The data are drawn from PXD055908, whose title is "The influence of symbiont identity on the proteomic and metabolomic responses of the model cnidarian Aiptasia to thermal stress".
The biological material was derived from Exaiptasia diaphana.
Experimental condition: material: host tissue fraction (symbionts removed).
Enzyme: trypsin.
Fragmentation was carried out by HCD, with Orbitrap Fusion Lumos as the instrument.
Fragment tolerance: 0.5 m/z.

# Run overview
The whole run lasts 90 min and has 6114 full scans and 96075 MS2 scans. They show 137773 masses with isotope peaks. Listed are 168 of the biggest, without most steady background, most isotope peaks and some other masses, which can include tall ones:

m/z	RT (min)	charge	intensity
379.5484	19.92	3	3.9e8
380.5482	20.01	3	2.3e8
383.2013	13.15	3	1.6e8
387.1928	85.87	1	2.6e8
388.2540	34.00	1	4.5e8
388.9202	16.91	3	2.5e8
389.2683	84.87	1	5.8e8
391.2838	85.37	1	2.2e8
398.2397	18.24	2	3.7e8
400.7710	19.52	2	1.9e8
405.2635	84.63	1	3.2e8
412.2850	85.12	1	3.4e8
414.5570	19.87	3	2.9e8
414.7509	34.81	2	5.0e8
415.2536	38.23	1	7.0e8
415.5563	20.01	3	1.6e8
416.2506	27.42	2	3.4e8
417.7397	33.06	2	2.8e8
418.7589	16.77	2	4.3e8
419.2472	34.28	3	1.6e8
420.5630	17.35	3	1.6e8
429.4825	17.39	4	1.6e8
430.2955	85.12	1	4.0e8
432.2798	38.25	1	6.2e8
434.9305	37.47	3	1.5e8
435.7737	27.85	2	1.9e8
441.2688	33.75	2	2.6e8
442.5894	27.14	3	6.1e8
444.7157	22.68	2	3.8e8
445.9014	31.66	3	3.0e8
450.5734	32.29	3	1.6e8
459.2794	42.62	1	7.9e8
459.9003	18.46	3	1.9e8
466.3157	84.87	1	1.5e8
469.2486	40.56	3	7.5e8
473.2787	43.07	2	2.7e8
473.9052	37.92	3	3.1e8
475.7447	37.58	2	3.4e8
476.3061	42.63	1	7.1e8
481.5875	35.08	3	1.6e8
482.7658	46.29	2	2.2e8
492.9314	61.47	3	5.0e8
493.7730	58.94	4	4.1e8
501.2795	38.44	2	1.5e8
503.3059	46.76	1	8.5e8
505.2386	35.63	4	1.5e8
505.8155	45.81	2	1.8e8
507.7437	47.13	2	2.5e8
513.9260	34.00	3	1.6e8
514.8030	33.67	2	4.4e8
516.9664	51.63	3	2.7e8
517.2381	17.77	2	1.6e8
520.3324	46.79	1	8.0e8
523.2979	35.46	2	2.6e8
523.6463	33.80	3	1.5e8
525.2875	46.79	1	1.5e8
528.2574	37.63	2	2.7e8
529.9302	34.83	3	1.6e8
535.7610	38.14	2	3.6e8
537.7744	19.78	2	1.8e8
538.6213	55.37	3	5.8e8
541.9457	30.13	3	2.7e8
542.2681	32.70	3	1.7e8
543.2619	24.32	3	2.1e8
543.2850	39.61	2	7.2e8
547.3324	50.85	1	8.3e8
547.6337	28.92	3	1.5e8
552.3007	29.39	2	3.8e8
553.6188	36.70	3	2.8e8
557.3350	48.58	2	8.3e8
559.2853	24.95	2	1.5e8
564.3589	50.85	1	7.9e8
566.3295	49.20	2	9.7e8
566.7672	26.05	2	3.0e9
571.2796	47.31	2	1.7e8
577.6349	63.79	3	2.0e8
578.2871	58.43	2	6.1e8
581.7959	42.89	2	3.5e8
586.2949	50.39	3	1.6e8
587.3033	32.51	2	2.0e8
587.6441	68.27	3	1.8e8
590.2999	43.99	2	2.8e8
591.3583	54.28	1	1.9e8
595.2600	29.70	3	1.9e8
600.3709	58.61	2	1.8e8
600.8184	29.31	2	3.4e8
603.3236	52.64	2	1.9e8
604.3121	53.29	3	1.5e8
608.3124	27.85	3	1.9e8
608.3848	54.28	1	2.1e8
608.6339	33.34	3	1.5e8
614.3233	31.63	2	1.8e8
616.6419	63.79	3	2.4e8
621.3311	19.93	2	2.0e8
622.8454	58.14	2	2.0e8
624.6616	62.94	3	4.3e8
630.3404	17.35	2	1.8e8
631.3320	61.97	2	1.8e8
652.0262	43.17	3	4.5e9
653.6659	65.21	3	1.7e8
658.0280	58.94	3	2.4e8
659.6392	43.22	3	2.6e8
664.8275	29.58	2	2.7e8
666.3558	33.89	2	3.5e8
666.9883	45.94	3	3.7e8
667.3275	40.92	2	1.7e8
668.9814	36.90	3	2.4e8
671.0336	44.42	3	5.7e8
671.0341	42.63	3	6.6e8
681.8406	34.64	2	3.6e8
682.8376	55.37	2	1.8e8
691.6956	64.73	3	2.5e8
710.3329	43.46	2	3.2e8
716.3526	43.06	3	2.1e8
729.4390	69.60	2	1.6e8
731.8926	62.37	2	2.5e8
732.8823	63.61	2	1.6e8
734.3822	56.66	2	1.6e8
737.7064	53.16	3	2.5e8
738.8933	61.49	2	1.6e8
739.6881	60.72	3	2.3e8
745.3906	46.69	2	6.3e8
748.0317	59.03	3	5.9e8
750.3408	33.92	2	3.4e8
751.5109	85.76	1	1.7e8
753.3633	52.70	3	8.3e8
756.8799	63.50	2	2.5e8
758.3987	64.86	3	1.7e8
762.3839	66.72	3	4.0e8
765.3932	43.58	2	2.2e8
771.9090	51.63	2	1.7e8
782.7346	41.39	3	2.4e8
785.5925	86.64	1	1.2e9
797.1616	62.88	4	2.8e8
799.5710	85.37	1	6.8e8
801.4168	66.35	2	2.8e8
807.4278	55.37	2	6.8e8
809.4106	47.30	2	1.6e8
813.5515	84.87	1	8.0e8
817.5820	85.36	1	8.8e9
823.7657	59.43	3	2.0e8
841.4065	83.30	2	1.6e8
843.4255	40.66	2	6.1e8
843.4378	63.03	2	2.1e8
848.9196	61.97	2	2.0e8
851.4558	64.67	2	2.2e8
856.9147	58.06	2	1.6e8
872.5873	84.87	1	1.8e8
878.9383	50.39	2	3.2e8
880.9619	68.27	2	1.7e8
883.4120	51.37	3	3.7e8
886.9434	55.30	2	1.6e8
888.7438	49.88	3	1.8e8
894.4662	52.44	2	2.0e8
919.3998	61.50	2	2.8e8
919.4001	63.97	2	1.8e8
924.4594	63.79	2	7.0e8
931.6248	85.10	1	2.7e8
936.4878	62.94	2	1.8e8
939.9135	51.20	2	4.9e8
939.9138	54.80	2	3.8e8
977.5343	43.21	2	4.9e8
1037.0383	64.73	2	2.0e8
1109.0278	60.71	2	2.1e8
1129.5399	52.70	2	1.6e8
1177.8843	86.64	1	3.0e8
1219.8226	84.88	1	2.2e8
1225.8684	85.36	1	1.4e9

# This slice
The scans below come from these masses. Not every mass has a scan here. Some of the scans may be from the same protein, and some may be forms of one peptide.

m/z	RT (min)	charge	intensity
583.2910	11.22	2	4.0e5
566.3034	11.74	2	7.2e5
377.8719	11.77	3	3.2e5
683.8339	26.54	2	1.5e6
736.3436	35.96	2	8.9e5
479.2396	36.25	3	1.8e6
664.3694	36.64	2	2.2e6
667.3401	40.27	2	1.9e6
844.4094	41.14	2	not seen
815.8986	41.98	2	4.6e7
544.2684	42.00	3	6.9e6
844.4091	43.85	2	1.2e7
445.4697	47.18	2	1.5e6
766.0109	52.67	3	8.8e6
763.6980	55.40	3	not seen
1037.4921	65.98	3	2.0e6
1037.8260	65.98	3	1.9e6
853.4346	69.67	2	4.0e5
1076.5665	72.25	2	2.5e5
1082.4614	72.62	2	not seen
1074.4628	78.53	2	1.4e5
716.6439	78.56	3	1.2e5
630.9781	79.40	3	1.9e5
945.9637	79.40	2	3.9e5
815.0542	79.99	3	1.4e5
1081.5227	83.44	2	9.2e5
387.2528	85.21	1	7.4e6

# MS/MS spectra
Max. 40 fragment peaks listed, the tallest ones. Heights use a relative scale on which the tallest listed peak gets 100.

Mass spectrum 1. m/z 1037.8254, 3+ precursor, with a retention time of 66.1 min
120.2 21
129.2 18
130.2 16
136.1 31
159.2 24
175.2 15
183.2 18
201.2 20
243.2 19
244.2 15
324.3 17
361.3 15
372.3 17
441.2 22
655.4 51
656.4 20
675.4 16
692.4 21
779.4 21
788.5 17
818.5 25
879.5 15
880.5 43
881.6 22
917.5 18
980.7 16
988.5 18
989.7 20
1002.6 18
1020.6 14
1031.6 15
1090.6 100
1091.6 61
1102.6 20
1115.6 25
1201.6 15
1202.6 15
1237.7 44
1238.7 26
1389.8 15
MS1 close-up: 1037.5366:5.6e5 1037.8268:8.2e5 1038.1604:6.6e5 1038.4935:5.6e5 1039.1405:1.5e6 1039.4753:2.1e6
Ion assignments:
m/z 1090.6: y10
m/z 1091.6: y10 13C
m/z 655.4: b6
m/z 1237.7: y11
m/z 880.5: y8
m/z 136.1: imm. Y
m/z 1238.7: y11 13C
m/z 159.2: imm. W
m/z 881.6: y8 13C
m/z 441.2: b8++ or y8++
m/z 692.4: y6
m/z 779.4: y7
m/z 120.2: imm. F
m/z 656.4: b6 13C
m/z 324.3: b3
m/z 675.4: y6-NH3
m/z 1031.6: p-H2O+++
m/z 175.2: y1
m/z 361.3: y3
m/z 1020.6: b10-H2O
Ranking:
1. HGEPAYPQASYGDGWTGVFPITSPSFVSR selected as M+1 90%
Protein: Ammonium transporter (A0A913X9H1)

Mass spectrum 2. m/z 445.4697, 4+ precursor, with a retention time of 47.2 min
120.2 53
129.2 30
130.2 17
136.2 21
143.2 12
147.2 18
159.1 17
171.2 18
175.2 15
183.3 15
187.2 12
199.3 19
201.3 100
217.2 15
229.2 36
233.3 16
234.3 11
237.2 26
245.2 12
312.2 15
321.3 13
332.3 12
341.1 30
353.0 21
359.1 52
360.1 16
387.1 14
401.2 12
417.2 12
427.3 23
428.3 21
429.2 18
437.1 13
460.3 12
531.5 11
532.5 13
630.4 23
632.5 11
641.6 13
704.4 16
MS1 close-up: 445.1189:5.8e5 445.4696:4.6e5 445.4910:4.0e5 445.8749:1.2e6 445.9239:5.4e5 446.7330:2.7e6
Ion assignments: no ion series assigned
Ranking: no confident match

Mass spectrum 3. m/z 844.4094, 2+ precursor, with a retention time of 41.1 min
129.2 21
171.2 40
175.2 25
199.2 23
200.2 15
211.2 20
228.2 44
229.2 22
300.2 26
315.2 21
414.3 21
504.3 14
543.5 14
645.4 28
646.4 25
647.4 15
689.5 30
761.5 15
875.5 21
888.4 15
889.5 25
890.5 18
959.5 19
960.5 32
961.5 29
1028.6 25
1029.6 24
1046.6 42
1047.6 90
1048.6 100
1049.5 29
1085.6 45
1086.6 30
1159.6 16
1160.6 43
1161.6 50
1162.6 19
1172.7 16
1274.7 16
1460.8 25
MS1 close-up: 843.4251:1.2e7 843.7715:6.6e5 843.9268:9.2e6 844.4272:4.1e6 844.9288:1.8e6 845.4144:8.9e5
Ion assignments:
m/z 1085.6: y9
m/z 171.2: a2
m/z 689.5: y6
m/z 1086.6: y9 13C
m/z 1028.6: a10
m/z 175.2: y1
m/z 199.2: b2
m/z 875.5: y7
m/z 1172.7: y10
m/z 543.5: y9++
Ranking:
1. VVSDDSPIE[Carbamidomethyl]GLEQSR 35%
2. VVSDDSPIEGLE[Carbamidomethyl]QSR 5%
3. none of these 60%
These differ only in where the modification sits.
Protein: ADF-H domain-containing protein (A0A913XP02), if the peptide is right

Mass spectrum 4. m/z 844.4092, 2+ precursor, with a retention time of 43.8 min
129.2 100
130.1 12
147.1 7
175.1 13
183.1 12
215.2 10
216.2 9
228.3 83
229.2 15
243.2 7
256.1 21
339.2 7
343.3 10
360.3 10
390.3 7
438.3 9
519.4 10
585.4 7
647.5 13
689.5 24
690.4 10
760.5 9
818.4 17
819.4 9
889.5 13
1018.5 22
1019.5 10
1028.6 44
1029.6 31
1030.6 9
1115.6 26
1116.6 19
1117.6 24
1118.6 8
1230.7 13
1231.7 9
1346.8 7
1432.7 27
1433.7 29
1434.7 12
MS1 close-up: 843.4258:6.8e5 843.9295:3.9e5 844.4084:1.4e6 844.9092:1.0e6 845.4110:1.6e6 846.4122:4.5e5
Ion assignments:
m/z 129.2: a1
m/z 228.3: a2
m/z 1028.6: y9
m/z 1029.6: y9 13C
m/z 1433.7: y13 13C
m/z 1432.7: y13
m/z 1115.6: y10
m/z 689.5: y6
m/z 256.1: b2
m/z 1116.6: y10 13C
m/z 818.4: y7
m/z 1230.7: y11
m/z 175.1: y1
m/z 343.3: b3
m/z 519.4: y4
m/z 690.4: y6 13C
m/z 1231.7: y11 13C
m/z 819.4: y7 13C
m/z 585.4: b11++
m/z 390.3: y3
Ranking:
1. [Carbamidomethyl]-VVSDDSPIEGLEQSR 60%
2. none of these 40%
Protein: ADF-H domain-containing protein (A0A913XP02), if the peptide is right

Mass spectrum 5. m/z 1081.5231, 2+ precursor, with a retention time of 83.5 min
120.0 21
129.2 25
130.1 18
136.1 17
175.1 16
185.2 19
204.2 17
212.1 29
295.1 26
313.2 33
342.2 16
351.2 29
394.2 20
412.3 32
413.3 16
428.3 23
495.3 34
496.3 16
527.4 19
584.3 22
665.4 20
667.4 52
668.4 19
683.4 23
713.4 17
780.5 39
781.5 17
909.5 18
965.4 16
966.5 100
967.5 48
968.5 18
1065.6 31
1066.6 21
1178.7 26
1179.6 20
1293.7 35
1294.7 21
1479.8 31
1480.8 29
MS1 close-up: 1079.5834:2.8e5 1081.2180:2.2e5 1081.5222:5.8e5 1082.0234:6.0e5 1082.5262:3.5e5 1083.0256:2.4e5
Ion assignments:
m/z 966.5: y10
m/z 667.4: y7
m/z 967.5: y10 13C
m/z 780.5: y8
m/z 1293.7: y13
m/z 495.3: y5
m/z 1479.8: y14
m/z 1065.6: y11
m/z 1480.8: y14 13C
m/z 351.2: y3 or b4-H2O
m/z 1178.7: y12
m/z 129.2: a2 or y1-H2O
m/z 683.4: b7
m/z 584.3: b6
m/z 1066.6: y11 13C
m/z 1294.7: y13 13C
m/z 120.0: imm. F
m/z 665.4: b7-H2O
m/z 668.4: y7 13C
m/z 909.5: y9
m/z 781.5: y8 13C
m/z 204.2: y2
Ranking:
1. GVDPNTVWDLVGELGDGSFGK 99%
Protein: Protein kinase domain-containing protein (A0A913YUC4)

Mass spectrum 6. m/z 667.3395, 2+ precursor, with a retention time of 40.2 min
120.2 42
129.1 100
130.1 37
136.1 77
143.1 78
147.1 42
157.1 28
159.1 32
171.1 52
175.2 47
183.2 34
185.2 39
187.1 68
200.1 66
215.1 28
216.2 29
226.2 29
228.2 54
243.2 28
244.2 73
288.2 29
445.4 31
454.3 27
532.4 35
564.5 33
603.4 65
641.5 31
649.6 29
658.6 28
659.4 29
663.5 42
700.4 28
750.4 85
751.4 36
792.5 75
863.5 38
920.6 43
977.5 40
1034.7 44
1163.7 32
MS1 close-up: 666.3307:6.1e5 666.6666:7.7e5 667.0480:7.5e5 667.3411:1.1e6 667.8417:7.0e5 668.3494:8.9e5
Ion assignments:
m/z 129.1: y1-H2O
m/z 750.4: y7
m/z 143.1: a2
m/z 244.2: y2
m/z 200.1: a3
m/z 603.4: y6
m/z 228.2: b3
m/z 171.1: b2
m/z 147.1: y1
m/z 120.2: imm. F
m/z 977.5: y9
m/z 863.5: y8
m/z 751.4: y7 13C
m/z 532.4: y5
m/z 1163.7: y11
m/z 445.4: y4
m/z 226.2: y2-H2O
m/z 658.6: p-H2O++
m/z 454.3: b5-NH3
Ranking:
1. GIGENLFASSNPK 99%
Protein: ShKT domain-containing protein (A0A913YYV5)

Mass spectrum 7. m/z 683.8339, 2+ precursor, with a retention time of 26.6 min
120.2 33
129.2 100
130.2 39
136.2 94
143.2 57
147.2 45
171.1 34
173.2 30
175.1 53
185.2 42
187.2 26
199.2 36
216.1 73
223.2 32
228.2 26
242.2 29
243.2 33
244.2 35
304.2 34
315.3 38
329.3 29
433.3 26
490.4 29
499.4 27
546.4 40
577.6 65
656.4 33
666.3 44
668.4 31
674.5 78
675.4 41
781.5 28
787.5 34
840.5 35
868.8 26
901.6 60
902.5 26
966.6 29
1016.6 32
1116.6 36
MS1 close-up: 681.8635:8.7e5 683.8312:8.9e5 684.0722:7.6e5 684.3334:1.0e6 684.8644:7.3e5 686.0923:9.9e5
Ion assignments:
m/z 674.5: y5
m/z 901.6: y7
m/z 175.1: y1
m/z 546.4: y4
m/z 1116.6: y9
m/z 787.5: y6
m/z 304.2: y2
m/z 223.2: a2
m/z 902.5: y7 13C
m/z 433.3: y3
Ranking:
1. YSSQNIQLEER 99%
Protein: Uncharacterized protein (A0A913YQZ9)

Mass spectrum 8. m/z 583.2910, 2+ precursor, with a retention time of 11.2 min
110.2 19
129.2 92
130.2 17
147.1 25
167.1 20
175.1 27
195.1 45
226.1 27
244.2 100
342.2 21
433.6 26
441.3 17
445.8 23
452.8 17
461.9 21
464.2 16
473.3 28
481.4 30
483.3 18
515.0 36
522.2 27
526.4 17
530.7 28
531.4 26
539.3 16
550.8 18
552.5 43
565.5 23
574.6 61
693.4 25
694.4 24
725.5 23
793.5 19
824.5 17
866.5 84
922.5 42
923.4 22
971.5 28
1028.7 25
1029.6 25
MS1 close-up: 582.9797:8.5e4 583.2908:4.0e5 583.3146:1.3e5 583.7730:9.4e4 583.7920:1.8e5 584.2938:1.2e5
Ion assignments: no ion series assigned
Ranking: unidentified

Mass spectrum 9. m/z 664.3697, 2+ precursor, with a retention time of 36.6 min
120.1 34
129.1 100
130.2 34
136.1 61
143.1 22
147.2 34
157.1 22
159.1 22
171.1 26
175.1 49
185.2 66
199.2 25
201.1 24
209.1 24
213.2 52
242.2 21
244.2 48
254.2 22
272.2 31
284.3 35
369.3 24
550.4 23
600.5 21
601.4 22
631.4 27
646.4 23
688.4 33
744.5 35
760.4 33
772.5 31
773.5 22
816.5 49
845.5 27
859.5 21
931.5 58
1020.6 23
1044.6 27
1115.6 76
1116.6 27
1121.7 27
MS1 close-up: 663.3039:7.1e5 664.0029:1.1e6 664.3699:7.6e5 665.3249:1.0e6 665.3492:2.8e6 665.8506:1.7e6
Ion assignments:
m/z 1115.6: y10
m/z 185.2: a2
m/z 931.5: y8
m/z 213.2: b2
m/z 816.5: y7
m/z 175.1: y1
m/z 284.3: b3
m/z 688.4: y6
m/z 1116.6: y10 13C
m/z 1044.6: y9
m/z 369.3: a4
m/z 157.1: y1-H2O
m/z 601.4: y5
Ranking:
1. IVALDQSLNQAR 99%
Protein: Uncharacterized protein (A0A913YQZ9)

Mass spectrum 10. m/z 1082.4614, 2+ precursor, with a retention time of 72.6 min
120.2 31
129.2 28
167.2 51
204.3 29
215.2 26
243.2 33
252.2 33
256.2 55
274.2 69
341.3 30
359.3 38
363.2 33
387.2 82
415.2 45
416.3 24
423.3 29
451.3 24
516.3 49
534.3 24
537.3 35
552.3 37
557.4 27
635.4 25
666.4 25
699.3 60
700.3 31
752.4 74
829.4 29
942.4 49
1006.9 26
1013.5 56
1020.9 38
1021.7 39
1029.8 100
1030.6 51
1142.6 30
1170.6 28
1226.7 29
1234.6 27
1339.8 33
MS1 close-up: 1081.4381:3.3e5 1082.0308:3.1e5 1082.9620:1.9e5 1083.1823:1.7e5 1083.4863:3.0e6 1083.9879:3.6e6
Ion assignments:
m/z 387.2: b4
m/z 274.2: b3
m/z 699.3: y5
m/z 256.2: b3-H2O
m/z 516.3: b5
m/z 359.3: a4
m/z 552.3: y4
m/z 700.3: y5 13C
m/z 120.2: imm. F
m/z 423.3: y3
m/z 129.2: y1-H2O
m/z 1234.6: y9
m/z 534.3: y4-H2O
Ranking:
1. [Acetyl]-SSGIEVDSLC[Carbamidomethyl]M[Oxidation]DIFEEM[Oxidation]K 90%
Protein: ADF-H domain-containing protein (A0A913XP02)

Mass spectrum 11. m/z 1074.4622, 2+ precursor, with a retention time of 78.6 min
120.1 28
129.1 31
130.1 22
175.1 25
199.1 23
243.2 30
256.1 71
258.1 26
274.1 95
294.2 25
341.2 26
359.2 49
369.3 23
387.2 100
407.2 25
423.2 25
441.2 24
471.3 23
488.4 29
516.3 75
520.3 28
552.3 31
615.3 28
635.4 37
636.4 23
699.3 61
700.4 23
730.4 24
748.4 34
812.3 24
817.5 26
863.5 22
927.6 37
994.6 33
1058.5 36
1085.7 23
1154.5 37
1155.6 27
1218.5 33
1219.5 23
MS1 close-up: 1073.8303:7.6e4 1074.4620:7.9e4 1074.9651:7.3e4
Against scan 10, the neutral mass is about 16.00 Da lighter. The peaks in common include that scan's b3, b4, b5, y3, y4 and y5. Shifted by that mass: scan 10's y9 to 1218.5.
Ion assignments:
m/z 387.2: b4
m/z 274.1: b3
m/z 516.3: b5
m/z 256.1: b3-H2O
m/z 699.3: y5
m/z 359.2: a4
m/z 927.6: y7
m/z 1058.5: y8
m/z 1218.5: y9
m/z 552.3: y4
m/z 129.1: y1-H2O
m/z 488.4: a5
m/z 120.1: imm. F
m/z 615.3: b6
m/z 817.5: b8
m/z 423.2: y3
m/z 294.2: y2
m/z 812.3: y6
m/z 730.4: b7
m/z 1219.5: y9 13C
m/z 369.3: b4-H2O
m/z 199.1: b2-H2O
m/z 700.4: y5 13C
Ranking:
1. [Acetyl]-SSGIEVDSLC[Carbamidomethyl]MDIFEEM[Oxidation]K 99%
Protein: ADF-H domain-containing protein (A0A913XP02)

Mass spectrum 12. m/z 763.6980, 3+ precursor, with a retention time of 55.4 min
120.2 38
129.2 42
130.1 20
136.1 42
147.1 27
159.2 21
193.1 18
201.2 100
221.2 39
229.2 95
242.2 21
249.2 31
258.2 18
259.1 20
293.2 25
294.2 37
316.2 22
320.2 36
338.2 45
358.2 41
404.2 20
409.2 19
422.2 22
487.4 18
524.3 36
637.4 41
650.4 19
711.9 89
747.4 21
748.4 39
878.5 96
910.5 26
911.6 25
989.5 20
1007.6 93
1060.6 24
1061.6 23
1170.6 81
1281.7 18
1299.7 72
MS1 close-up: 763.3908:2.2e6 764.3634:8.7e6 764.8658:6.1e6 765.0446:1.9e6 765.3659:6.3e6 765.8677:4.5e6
Ion assignments:
m/z 201.2: b2
m/z 878.5: y15++
m/z 129.2: y1-H2O
m/z 120.2: imm. F
m/z 294.2: y2
m/z 147.1: y1
Ranking:
1. EAANM[Oxidation]PQQNAKDQTGEKHFK selected as M+1 50%
2. none of these 50%
Protein: Protein kinase domain-containing protein (A0A913YUC4), if the peptide is right

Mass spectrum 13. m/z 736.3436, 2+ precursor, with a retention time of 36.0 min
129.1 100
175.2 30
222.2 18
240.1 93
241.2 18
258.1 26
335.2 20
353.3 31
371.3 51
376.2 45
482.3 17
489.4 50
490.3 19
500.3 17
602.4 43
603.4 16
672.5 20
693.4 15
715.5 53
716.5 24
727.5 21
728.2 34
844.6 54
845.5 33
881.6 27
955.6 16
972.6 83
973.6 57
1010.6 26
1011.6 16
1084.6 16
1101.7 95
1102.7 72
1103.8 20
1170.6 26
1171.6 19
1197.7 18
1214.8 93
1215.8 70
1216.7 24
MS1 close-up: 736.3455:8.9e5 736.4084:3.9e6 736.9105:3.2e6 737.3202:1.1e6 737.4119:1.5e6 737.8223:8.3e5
Ion assignments: no ion series assigned
Ranking: none found

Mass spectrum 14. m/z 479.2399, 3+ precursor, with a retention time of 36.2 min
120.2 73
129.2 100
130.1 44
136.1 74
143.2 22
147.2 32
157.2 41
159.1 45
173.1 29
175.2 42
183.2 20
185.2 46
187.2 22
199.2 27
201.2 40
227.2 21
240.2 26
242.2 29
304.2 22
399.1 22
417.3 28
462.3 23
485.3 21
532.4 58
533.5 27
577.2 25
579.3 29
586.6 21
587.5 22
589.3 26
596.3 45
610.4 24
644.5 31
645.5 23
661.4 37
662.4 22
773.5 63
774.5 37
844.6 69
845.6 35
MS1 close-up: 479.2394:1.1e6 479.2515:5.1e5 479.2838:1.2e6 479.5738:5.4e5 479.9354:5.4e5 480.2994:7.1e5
Ion assignments:
m/z 120.2: imm. F
m/z 532.4: y4
m/z 175.2: y1
m/z 157.2: y1-H2O
m/z 661.4: y5
m/z 417.3: y3
m/z 240.2: b2-H2O
m/z 610.4: b5-H2O
m/z 304.2: y2
Ranking:
1. EQLKEFEDLER 99%
Protein: Protein kinase domain-containing protein (A0A913YUC4)

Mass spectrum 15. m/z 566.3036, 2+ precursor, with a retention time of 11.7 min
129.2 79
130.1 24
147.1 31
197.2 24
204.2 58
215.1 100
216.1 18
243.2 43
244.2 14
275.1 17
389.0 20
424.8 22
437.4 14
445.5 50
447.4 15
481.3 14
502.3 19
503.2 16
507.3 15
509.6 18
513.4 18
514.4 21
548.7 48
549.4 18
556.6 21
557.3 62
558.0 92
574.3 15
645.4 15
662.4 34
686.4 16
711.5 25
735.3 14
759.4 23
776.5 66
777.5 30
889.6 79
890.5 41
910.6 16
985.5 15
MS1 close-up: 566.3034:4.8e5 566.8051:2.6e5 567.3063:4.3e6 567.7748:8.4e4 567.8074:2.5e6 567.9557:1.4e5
Ion assignments:
m/z 215.1: a2
m/z 129.2: y1-H2O
m/z 889.6: y8
m/z 776.5: y7
m/z 557.3: p-H2O++
m/z 204.2: y2
m/z 445.5: y8++
m/z 243.2: b2
m/z 890.5: y8 13C
m/z 662.4: y6
m/z 147.1: y1
m/z 777.5: y7 13C
m/z 759.4: y7-NH3
m/z 389.0: y7++
m/z 910.6: b8-H2O
m/z 447.4: y4
m/z 985.5: b9
m/z 645.4: y6-NH3
Ranking:
1. EILNNTKDGK 98%
Protein: ADF-H domain-containing protein (A0A913XP02)

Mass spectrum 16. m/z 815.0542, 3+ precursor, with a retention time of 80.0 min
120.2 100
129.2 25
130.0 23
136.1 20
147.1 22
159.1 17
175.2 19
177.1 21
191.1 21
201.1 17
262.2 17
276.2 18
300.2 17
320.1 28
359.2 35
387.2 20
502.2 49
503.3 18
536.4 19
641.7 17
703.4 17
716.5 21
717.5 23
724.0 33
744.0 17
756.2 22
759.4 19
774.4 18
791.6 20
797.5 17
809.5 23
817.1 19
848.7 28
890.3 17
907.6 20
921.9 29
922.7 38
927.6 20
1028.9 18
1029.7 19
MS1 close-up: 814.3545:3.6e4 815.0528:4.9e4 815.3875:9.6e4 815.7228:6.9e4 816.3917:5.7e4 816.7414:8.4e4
Ion assignments:
m/z 120.2: imm. F
m/z 502.2: b5
m/z 359.2: a4
m/z 921.9: y15++
m/z 848.7: y14++
m/z 129.2: y1-H2O
m/z 809.5: p-H2O+++
m/z 756.2: y12++
m/z 147.1: y1
m/z 387.2: b4
m/z 791.6: y13++
m/z 907.6: y7
m/z 817.1: b15-H2O++
m/z 536.4: y4
m/z 276.2: y2
m/z 1028.9: y17++
m/z 503.3: b5 13C
m/z 890.3: b16++
Ranking:
1. [Gln->pyro-Glu]-QAGFDVFNALDLM[Oxidation]DNKEFLEK 99%
Protein: Glycylpeptide N-tetradecanoyltransferase (A0A913YAK1)

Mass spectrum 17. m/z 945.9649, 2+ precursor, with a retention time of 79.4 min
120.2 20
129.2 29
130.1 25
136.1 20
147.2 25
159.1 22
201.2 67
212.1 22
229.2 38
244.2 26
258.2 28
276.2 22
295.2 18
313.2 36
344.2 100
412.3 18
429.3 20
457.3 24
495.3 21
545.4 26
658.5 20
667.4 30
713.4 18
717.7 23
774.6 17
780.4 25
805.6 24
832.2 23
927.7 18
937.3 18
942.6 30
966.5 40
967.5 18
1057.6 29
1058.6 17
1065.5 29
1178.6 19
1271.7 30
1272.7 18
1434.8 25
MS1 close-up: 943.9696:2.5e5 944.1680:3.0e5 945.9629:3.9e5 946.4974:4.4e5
Against scan 5, the neutral mass is about 271.12 Da lighter. The peaks in common include that scan's y5, y7, y8, y10, y11 and y12. Shifted by that mass: that scan's b6 to 313.2 (b3 here), b7 to 412.3 (b4 here).
Ion assignments:
m/z 966.5: y10
m/z 313.2: b3
m/z 667.4: y7
m/z 1065.5: y11
m/z 129.2: y1-H2O
m/z 147.2: y1
m/z 780.4: y8
m/z 159.1: imm. W
m/z 212.1: b2
m/z 495.3: y5
m/z 120.2: imm. F
m/z 1178.6: y12
m/z 295.2: b3-H2O
m/z 967.5: y10 13C
m/z 713.4: b6
m/z 412.3: b4
m/z 937.3: p-H2O++
Ranking:
1. PNTVWDLVGELGDGSFGK 99%
Protein: Protein kinase domain-containing protein (A0A913YUC4)

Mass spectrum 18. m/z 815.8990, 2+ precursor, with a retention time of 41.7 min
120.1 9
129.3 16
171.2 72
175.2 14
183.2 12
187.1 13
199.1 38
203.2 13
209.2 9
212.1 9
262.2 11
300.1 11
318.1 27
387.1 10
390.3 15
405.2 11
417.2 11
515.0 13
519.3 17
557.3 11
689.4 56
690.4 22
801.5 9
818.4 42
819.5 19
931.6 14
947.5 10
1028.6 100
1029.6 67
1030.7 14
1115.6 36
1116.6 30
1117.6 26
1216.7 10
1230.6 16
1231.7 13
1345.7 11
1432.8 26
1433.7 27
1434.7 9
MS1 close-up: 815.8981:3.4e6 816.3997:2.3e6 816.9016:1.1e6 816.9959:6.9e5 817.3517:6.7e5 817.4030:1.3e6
Ion assignments:
m/z 1028.6: y9
m/z 171.2: a2
m/z 1029.6: y9 13C
m/z 689.4: y6
m/z 818.4: y7
m/z 199.1: b2
m/z 1115.6: y10
m/z 1116.6: y10 13C
m/z 1433.7: y13 13C
m/z 1432.8: y13
m/z 690.4: y6 13C
m/z 819.5: y7 13C
m/z 519.3: y4
m/z 1230.6: y11
m/z 390.3: y3
m/z 931.6: y8
m/z 175.2: y1
m/z 515.0: y9++
m/z 1231.7: y11 13C
m/z 262.2: y2
m/z 1345.7: y12
m/z 801.5: y7-NH3
Ranking:
1. VVSDDSPIEGLEQSR 99%
Protein: ADF-H domain-containing protein (A0A913XP02)

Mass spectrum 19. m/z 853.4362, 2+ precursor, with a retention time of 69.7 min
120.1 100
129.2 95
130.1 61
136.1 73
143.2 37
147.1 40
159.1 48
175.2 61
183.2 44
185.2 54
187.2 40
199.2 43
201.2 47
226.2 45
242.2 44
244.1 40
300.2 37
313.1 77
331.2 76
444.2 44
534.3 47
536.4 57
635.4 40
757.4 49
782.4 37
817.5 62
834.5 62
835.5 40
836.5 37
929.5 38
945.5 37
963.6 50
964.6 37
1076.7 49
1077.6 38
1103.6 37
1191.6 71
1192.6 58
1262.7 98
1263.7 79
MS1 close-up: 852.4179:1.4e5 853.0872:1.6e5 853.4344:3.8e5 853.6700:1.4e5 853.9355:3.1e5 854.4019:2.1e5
Ion assignments:
m/z 120.1: imm. F
m/z 1262.7: y11
m/z 129.2: y1-H2O
m/z 1263.7: y11 13C
m/z 313.1: b3-H2O
m/z 331.2: b3
m/z 1191.6: y10
m/z 834.5: y7
m/z 175.2: a2
m/z 1192.6: y10 13C
m/z 536.4: y4
m/z 185.2: b2-H2O
m/z 963.6: y8
m/z 1076.7: y9
m/z 242.2: y2-H2O
m/z 444.2: b4
m/z 147.1: y1
m/z 635.4: y5
m/z 835.5: y7 13C
m/z 1077.6: y9 13C
m/z 964.6: y8 13C
Ranking:
1. DSQIADLEAQVEFLK 99%
Protein: ELKS/Rab6-interacting/CAST family member 1-like (A0A913XI59)

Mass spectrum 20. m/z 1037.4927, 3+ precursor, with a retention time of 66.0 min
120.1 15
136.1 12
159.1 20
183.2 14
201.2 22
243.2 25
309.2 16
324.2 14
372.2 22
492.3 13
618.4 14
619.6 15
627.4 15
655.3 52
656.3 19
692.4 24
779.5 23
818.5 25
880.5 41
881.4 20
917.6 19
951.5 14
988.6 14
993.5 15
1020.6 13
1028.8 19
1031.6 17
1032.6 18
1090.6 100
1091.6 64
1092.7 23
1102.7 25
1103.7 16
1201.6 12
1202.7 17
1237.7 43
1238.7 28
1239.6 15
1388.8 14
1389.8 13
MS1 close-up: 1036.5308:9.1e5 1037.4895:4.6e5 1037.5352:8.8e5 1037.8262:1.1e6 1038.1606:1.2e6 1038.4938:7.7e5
Ion assignments:
m/z 1090.6: y10
m/z 1091.6: y10 13C
m/z 655.3: b6
m/z 1237.7: y11
m/z 880.5: y8 or b8
m/z 1238.7: y11 13C
m/z 692.4: y6
m/z 779.5: y7
m/z 159.1: imm. W
m/z 656.3: b6 13C
m/z 1031.6: p-H2O+++
m/z 120.1: imm. F
m/z 993.5: y9
m/z 619.6: y11++
m/z 627.4: a6
m/z 951.5: b9
m/z 324.2: b3
m/z 492.3: b5
m/z 1020.6: b10-H2O
m/z 1201.6: b11
m/z 136.1: imm. Y
Ranking:
1. HGEPAYPQASYGDGWTGVFPITSPSFVSR 90%
Protein: Ammonium transporter (A0A913X9H1)

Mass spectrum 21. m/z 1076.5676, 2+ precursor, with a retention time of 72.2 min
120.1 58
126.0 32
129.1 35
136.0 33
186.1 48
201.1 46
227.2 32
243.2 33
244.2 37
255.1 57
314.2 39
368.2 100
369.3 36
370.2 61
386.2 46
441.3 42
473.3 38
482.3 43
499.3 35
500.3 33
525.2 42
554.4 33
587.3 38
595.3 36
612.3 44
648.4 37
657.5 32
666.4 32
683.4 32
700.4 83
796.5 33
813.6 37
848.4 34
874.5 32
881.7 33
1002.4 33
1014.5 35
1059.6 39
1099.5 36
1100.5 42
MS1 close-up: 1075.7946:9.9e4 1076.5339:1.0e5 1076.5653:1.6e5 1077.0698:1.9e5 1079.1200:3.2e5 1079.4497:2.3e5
Ion assignments:
m/z 700.4: y5
m/z 255.1: b3-H2O
m/z 186.1: b2
m/z 386.2: b4
m/z 612.3: b6
m/z 482.3: b5-NH3
m/z 473.3: y3
m/z 587.3: y4
m/z 813.6: y6
m/z 595.3: b6-NH3
m/z 499.3: b5
m/z 129.1: y1-H2O
m/z 136.0: imm. Y
m/z 796.5: b8
m/z 666.4: b7-NH3
m/z 683.4: b7
Ranking:
1. NASLLLALNENDAILNYYK 99%
Protein: ELKS/Rab6-interacting/CAST family member 1-like (A0A913XI59)

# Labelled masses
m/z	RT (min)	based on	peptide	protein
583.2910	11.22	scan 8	unassigned	-
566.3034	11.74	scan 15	EILNNTKDGK	ADF-H domain-containing protein (A0A913XP02)
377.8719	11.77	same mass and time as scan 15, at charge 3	EILNNTKDGK	ADF-H domain-containing protein (A0A913XP02)
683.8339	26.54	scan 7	YSSQNIQLEER	Uncharacterized protein (A0A913YQZ9)
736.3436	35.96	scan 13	unassigned	-
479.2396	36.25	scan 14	EQLKEFEDLER	Protein kinase domain-containing protein (A0A913YUC4)
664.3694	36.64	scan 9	IVALDQSLNQAR	Uncharacterized protein (A0A913YQZ9)
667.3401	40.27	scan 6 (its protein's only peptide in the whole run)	GIGENLFASSNPK	ShKT domain-containing protein (A0A913YYV5) (rests on one peptide)
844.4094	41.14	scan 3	VVSDDSPIE[Carbamidomethyl]GLEQSR (only a guess)	ADF-H domain-containing protein (A0A913XP02), if the peptide is right
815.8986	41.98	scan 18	VVSDDSPIEGLEQSR	ADF-H domain-containing protein (A0A913XP02)
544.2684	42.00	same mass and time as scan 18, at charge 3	VVSDDSPIEGLEQSR	ADF-H domain-containing protein (A0A913XP02)
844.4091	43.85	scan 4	[Carbamidomethyl]-VVSDDSPIEGLEQSR (uncertain)	ADF-H domain-containing protein (A0A913XP02), if the peptide is right
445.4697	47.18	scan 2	unassigned	-
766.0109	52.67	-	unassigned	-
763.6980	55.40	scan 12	EAANM[Oxidation]PQQNAKDQTGEKHFK selected as M+1 (uncertain)	Protein kinase domain-containing protein (A0A913YUC4), if the peptide is right
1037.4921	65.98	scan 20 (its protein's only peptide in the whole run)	HGEPAYPQASYGDGWTGVFPITSPSFVSR	Ammonium transporter (A0A913X9H1) (rests on one peptide)
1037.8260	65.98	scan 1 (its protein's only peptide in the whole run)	HGEPAYPQASYGDGWTGVFPITSPSFVSR selected as M+1	Ammonium transporter (A0A913X9H1) (rests on one peptide)
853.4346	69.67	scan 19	DSQIADLEAQVEFLK	ELKS/Rab6-interacting/CAST family member 1-like (A0A913XI59)
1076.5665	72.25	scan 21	NASLLLALNENDAILNYYK	ELKS/Rab6-interacting/CAST family member 1-like (A0A913XI59)
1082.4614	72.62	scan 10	[Acetyl]-SSGIEVDSLC[Carbamidomethyl]M[Oxidation]DIFEEM[Oxidation]K	ADF-H domain-containing protein (A0A913XP02)
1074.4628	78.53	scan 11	[Acetyl]-SSGIEVDSLC[Carbamidomethyl]MDIFEEM[Oxidation]K	ADF-H domain-containing protein (A0A913XP02)
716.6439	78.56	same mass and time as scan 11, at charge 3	[Acetyl]-SSGIEVDSLC[Carbamidomethyl]MDIFEEM[Oxidation]K	ADF-H domain-containing protein (A0A913XP02)
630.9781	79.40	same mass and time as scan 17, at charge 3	PNTVWDLVGELGDGSFGK	Protein kinase domain-containing protein (A0A913YUC4)
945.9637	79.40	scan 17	PNTVWDLVGELGDGSFGK	Protein kinase domain-containing protein (A0A913YUC4)
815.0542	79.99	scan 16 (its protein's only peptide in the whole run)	[Gln->pyro-Glu]-QAGFDVFNALDLM[Oxidation]DNKEFLEK	Glycylpeptide N-tetradecanoyltransferase (A0A913YAK1) (rests on one peptide)
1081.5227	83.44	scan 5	GVDPNTVWDLVGELGDGSFGK	Protein kinase domain-containing protein (A0A913YUC4)
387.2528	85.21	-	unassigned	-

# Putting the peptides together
- Scans 5, 14 and 17: 3 peptides of Protein kinase domain-containing protein (A0A913YUC4). These scans cover residues 26-46 and 712-722 of its 869 residues. Scan 12 may belong here too.
- Scans 7 and 9: 2 peptides of Uncharacterized protein (A0A913YQZ9). These scans cover residues 547-557 and 1068-1079 of its 1128 residues.
- Scans 10, 11, 15 and 18: 3 peptides of ADF-H domain-containing protein (A0A913XP02). These scans cover residues 2-19, 43-57 and 71-80 of its 162 residues. Scans 3 and 4 may belong here too.
- Scans 19 and 21: 2 peptides of ELKS/Rab6-interacting/CAST family member 1-like (A0A913XI59). These scans cover residues 236-250 and 706-724 of its 907 residues.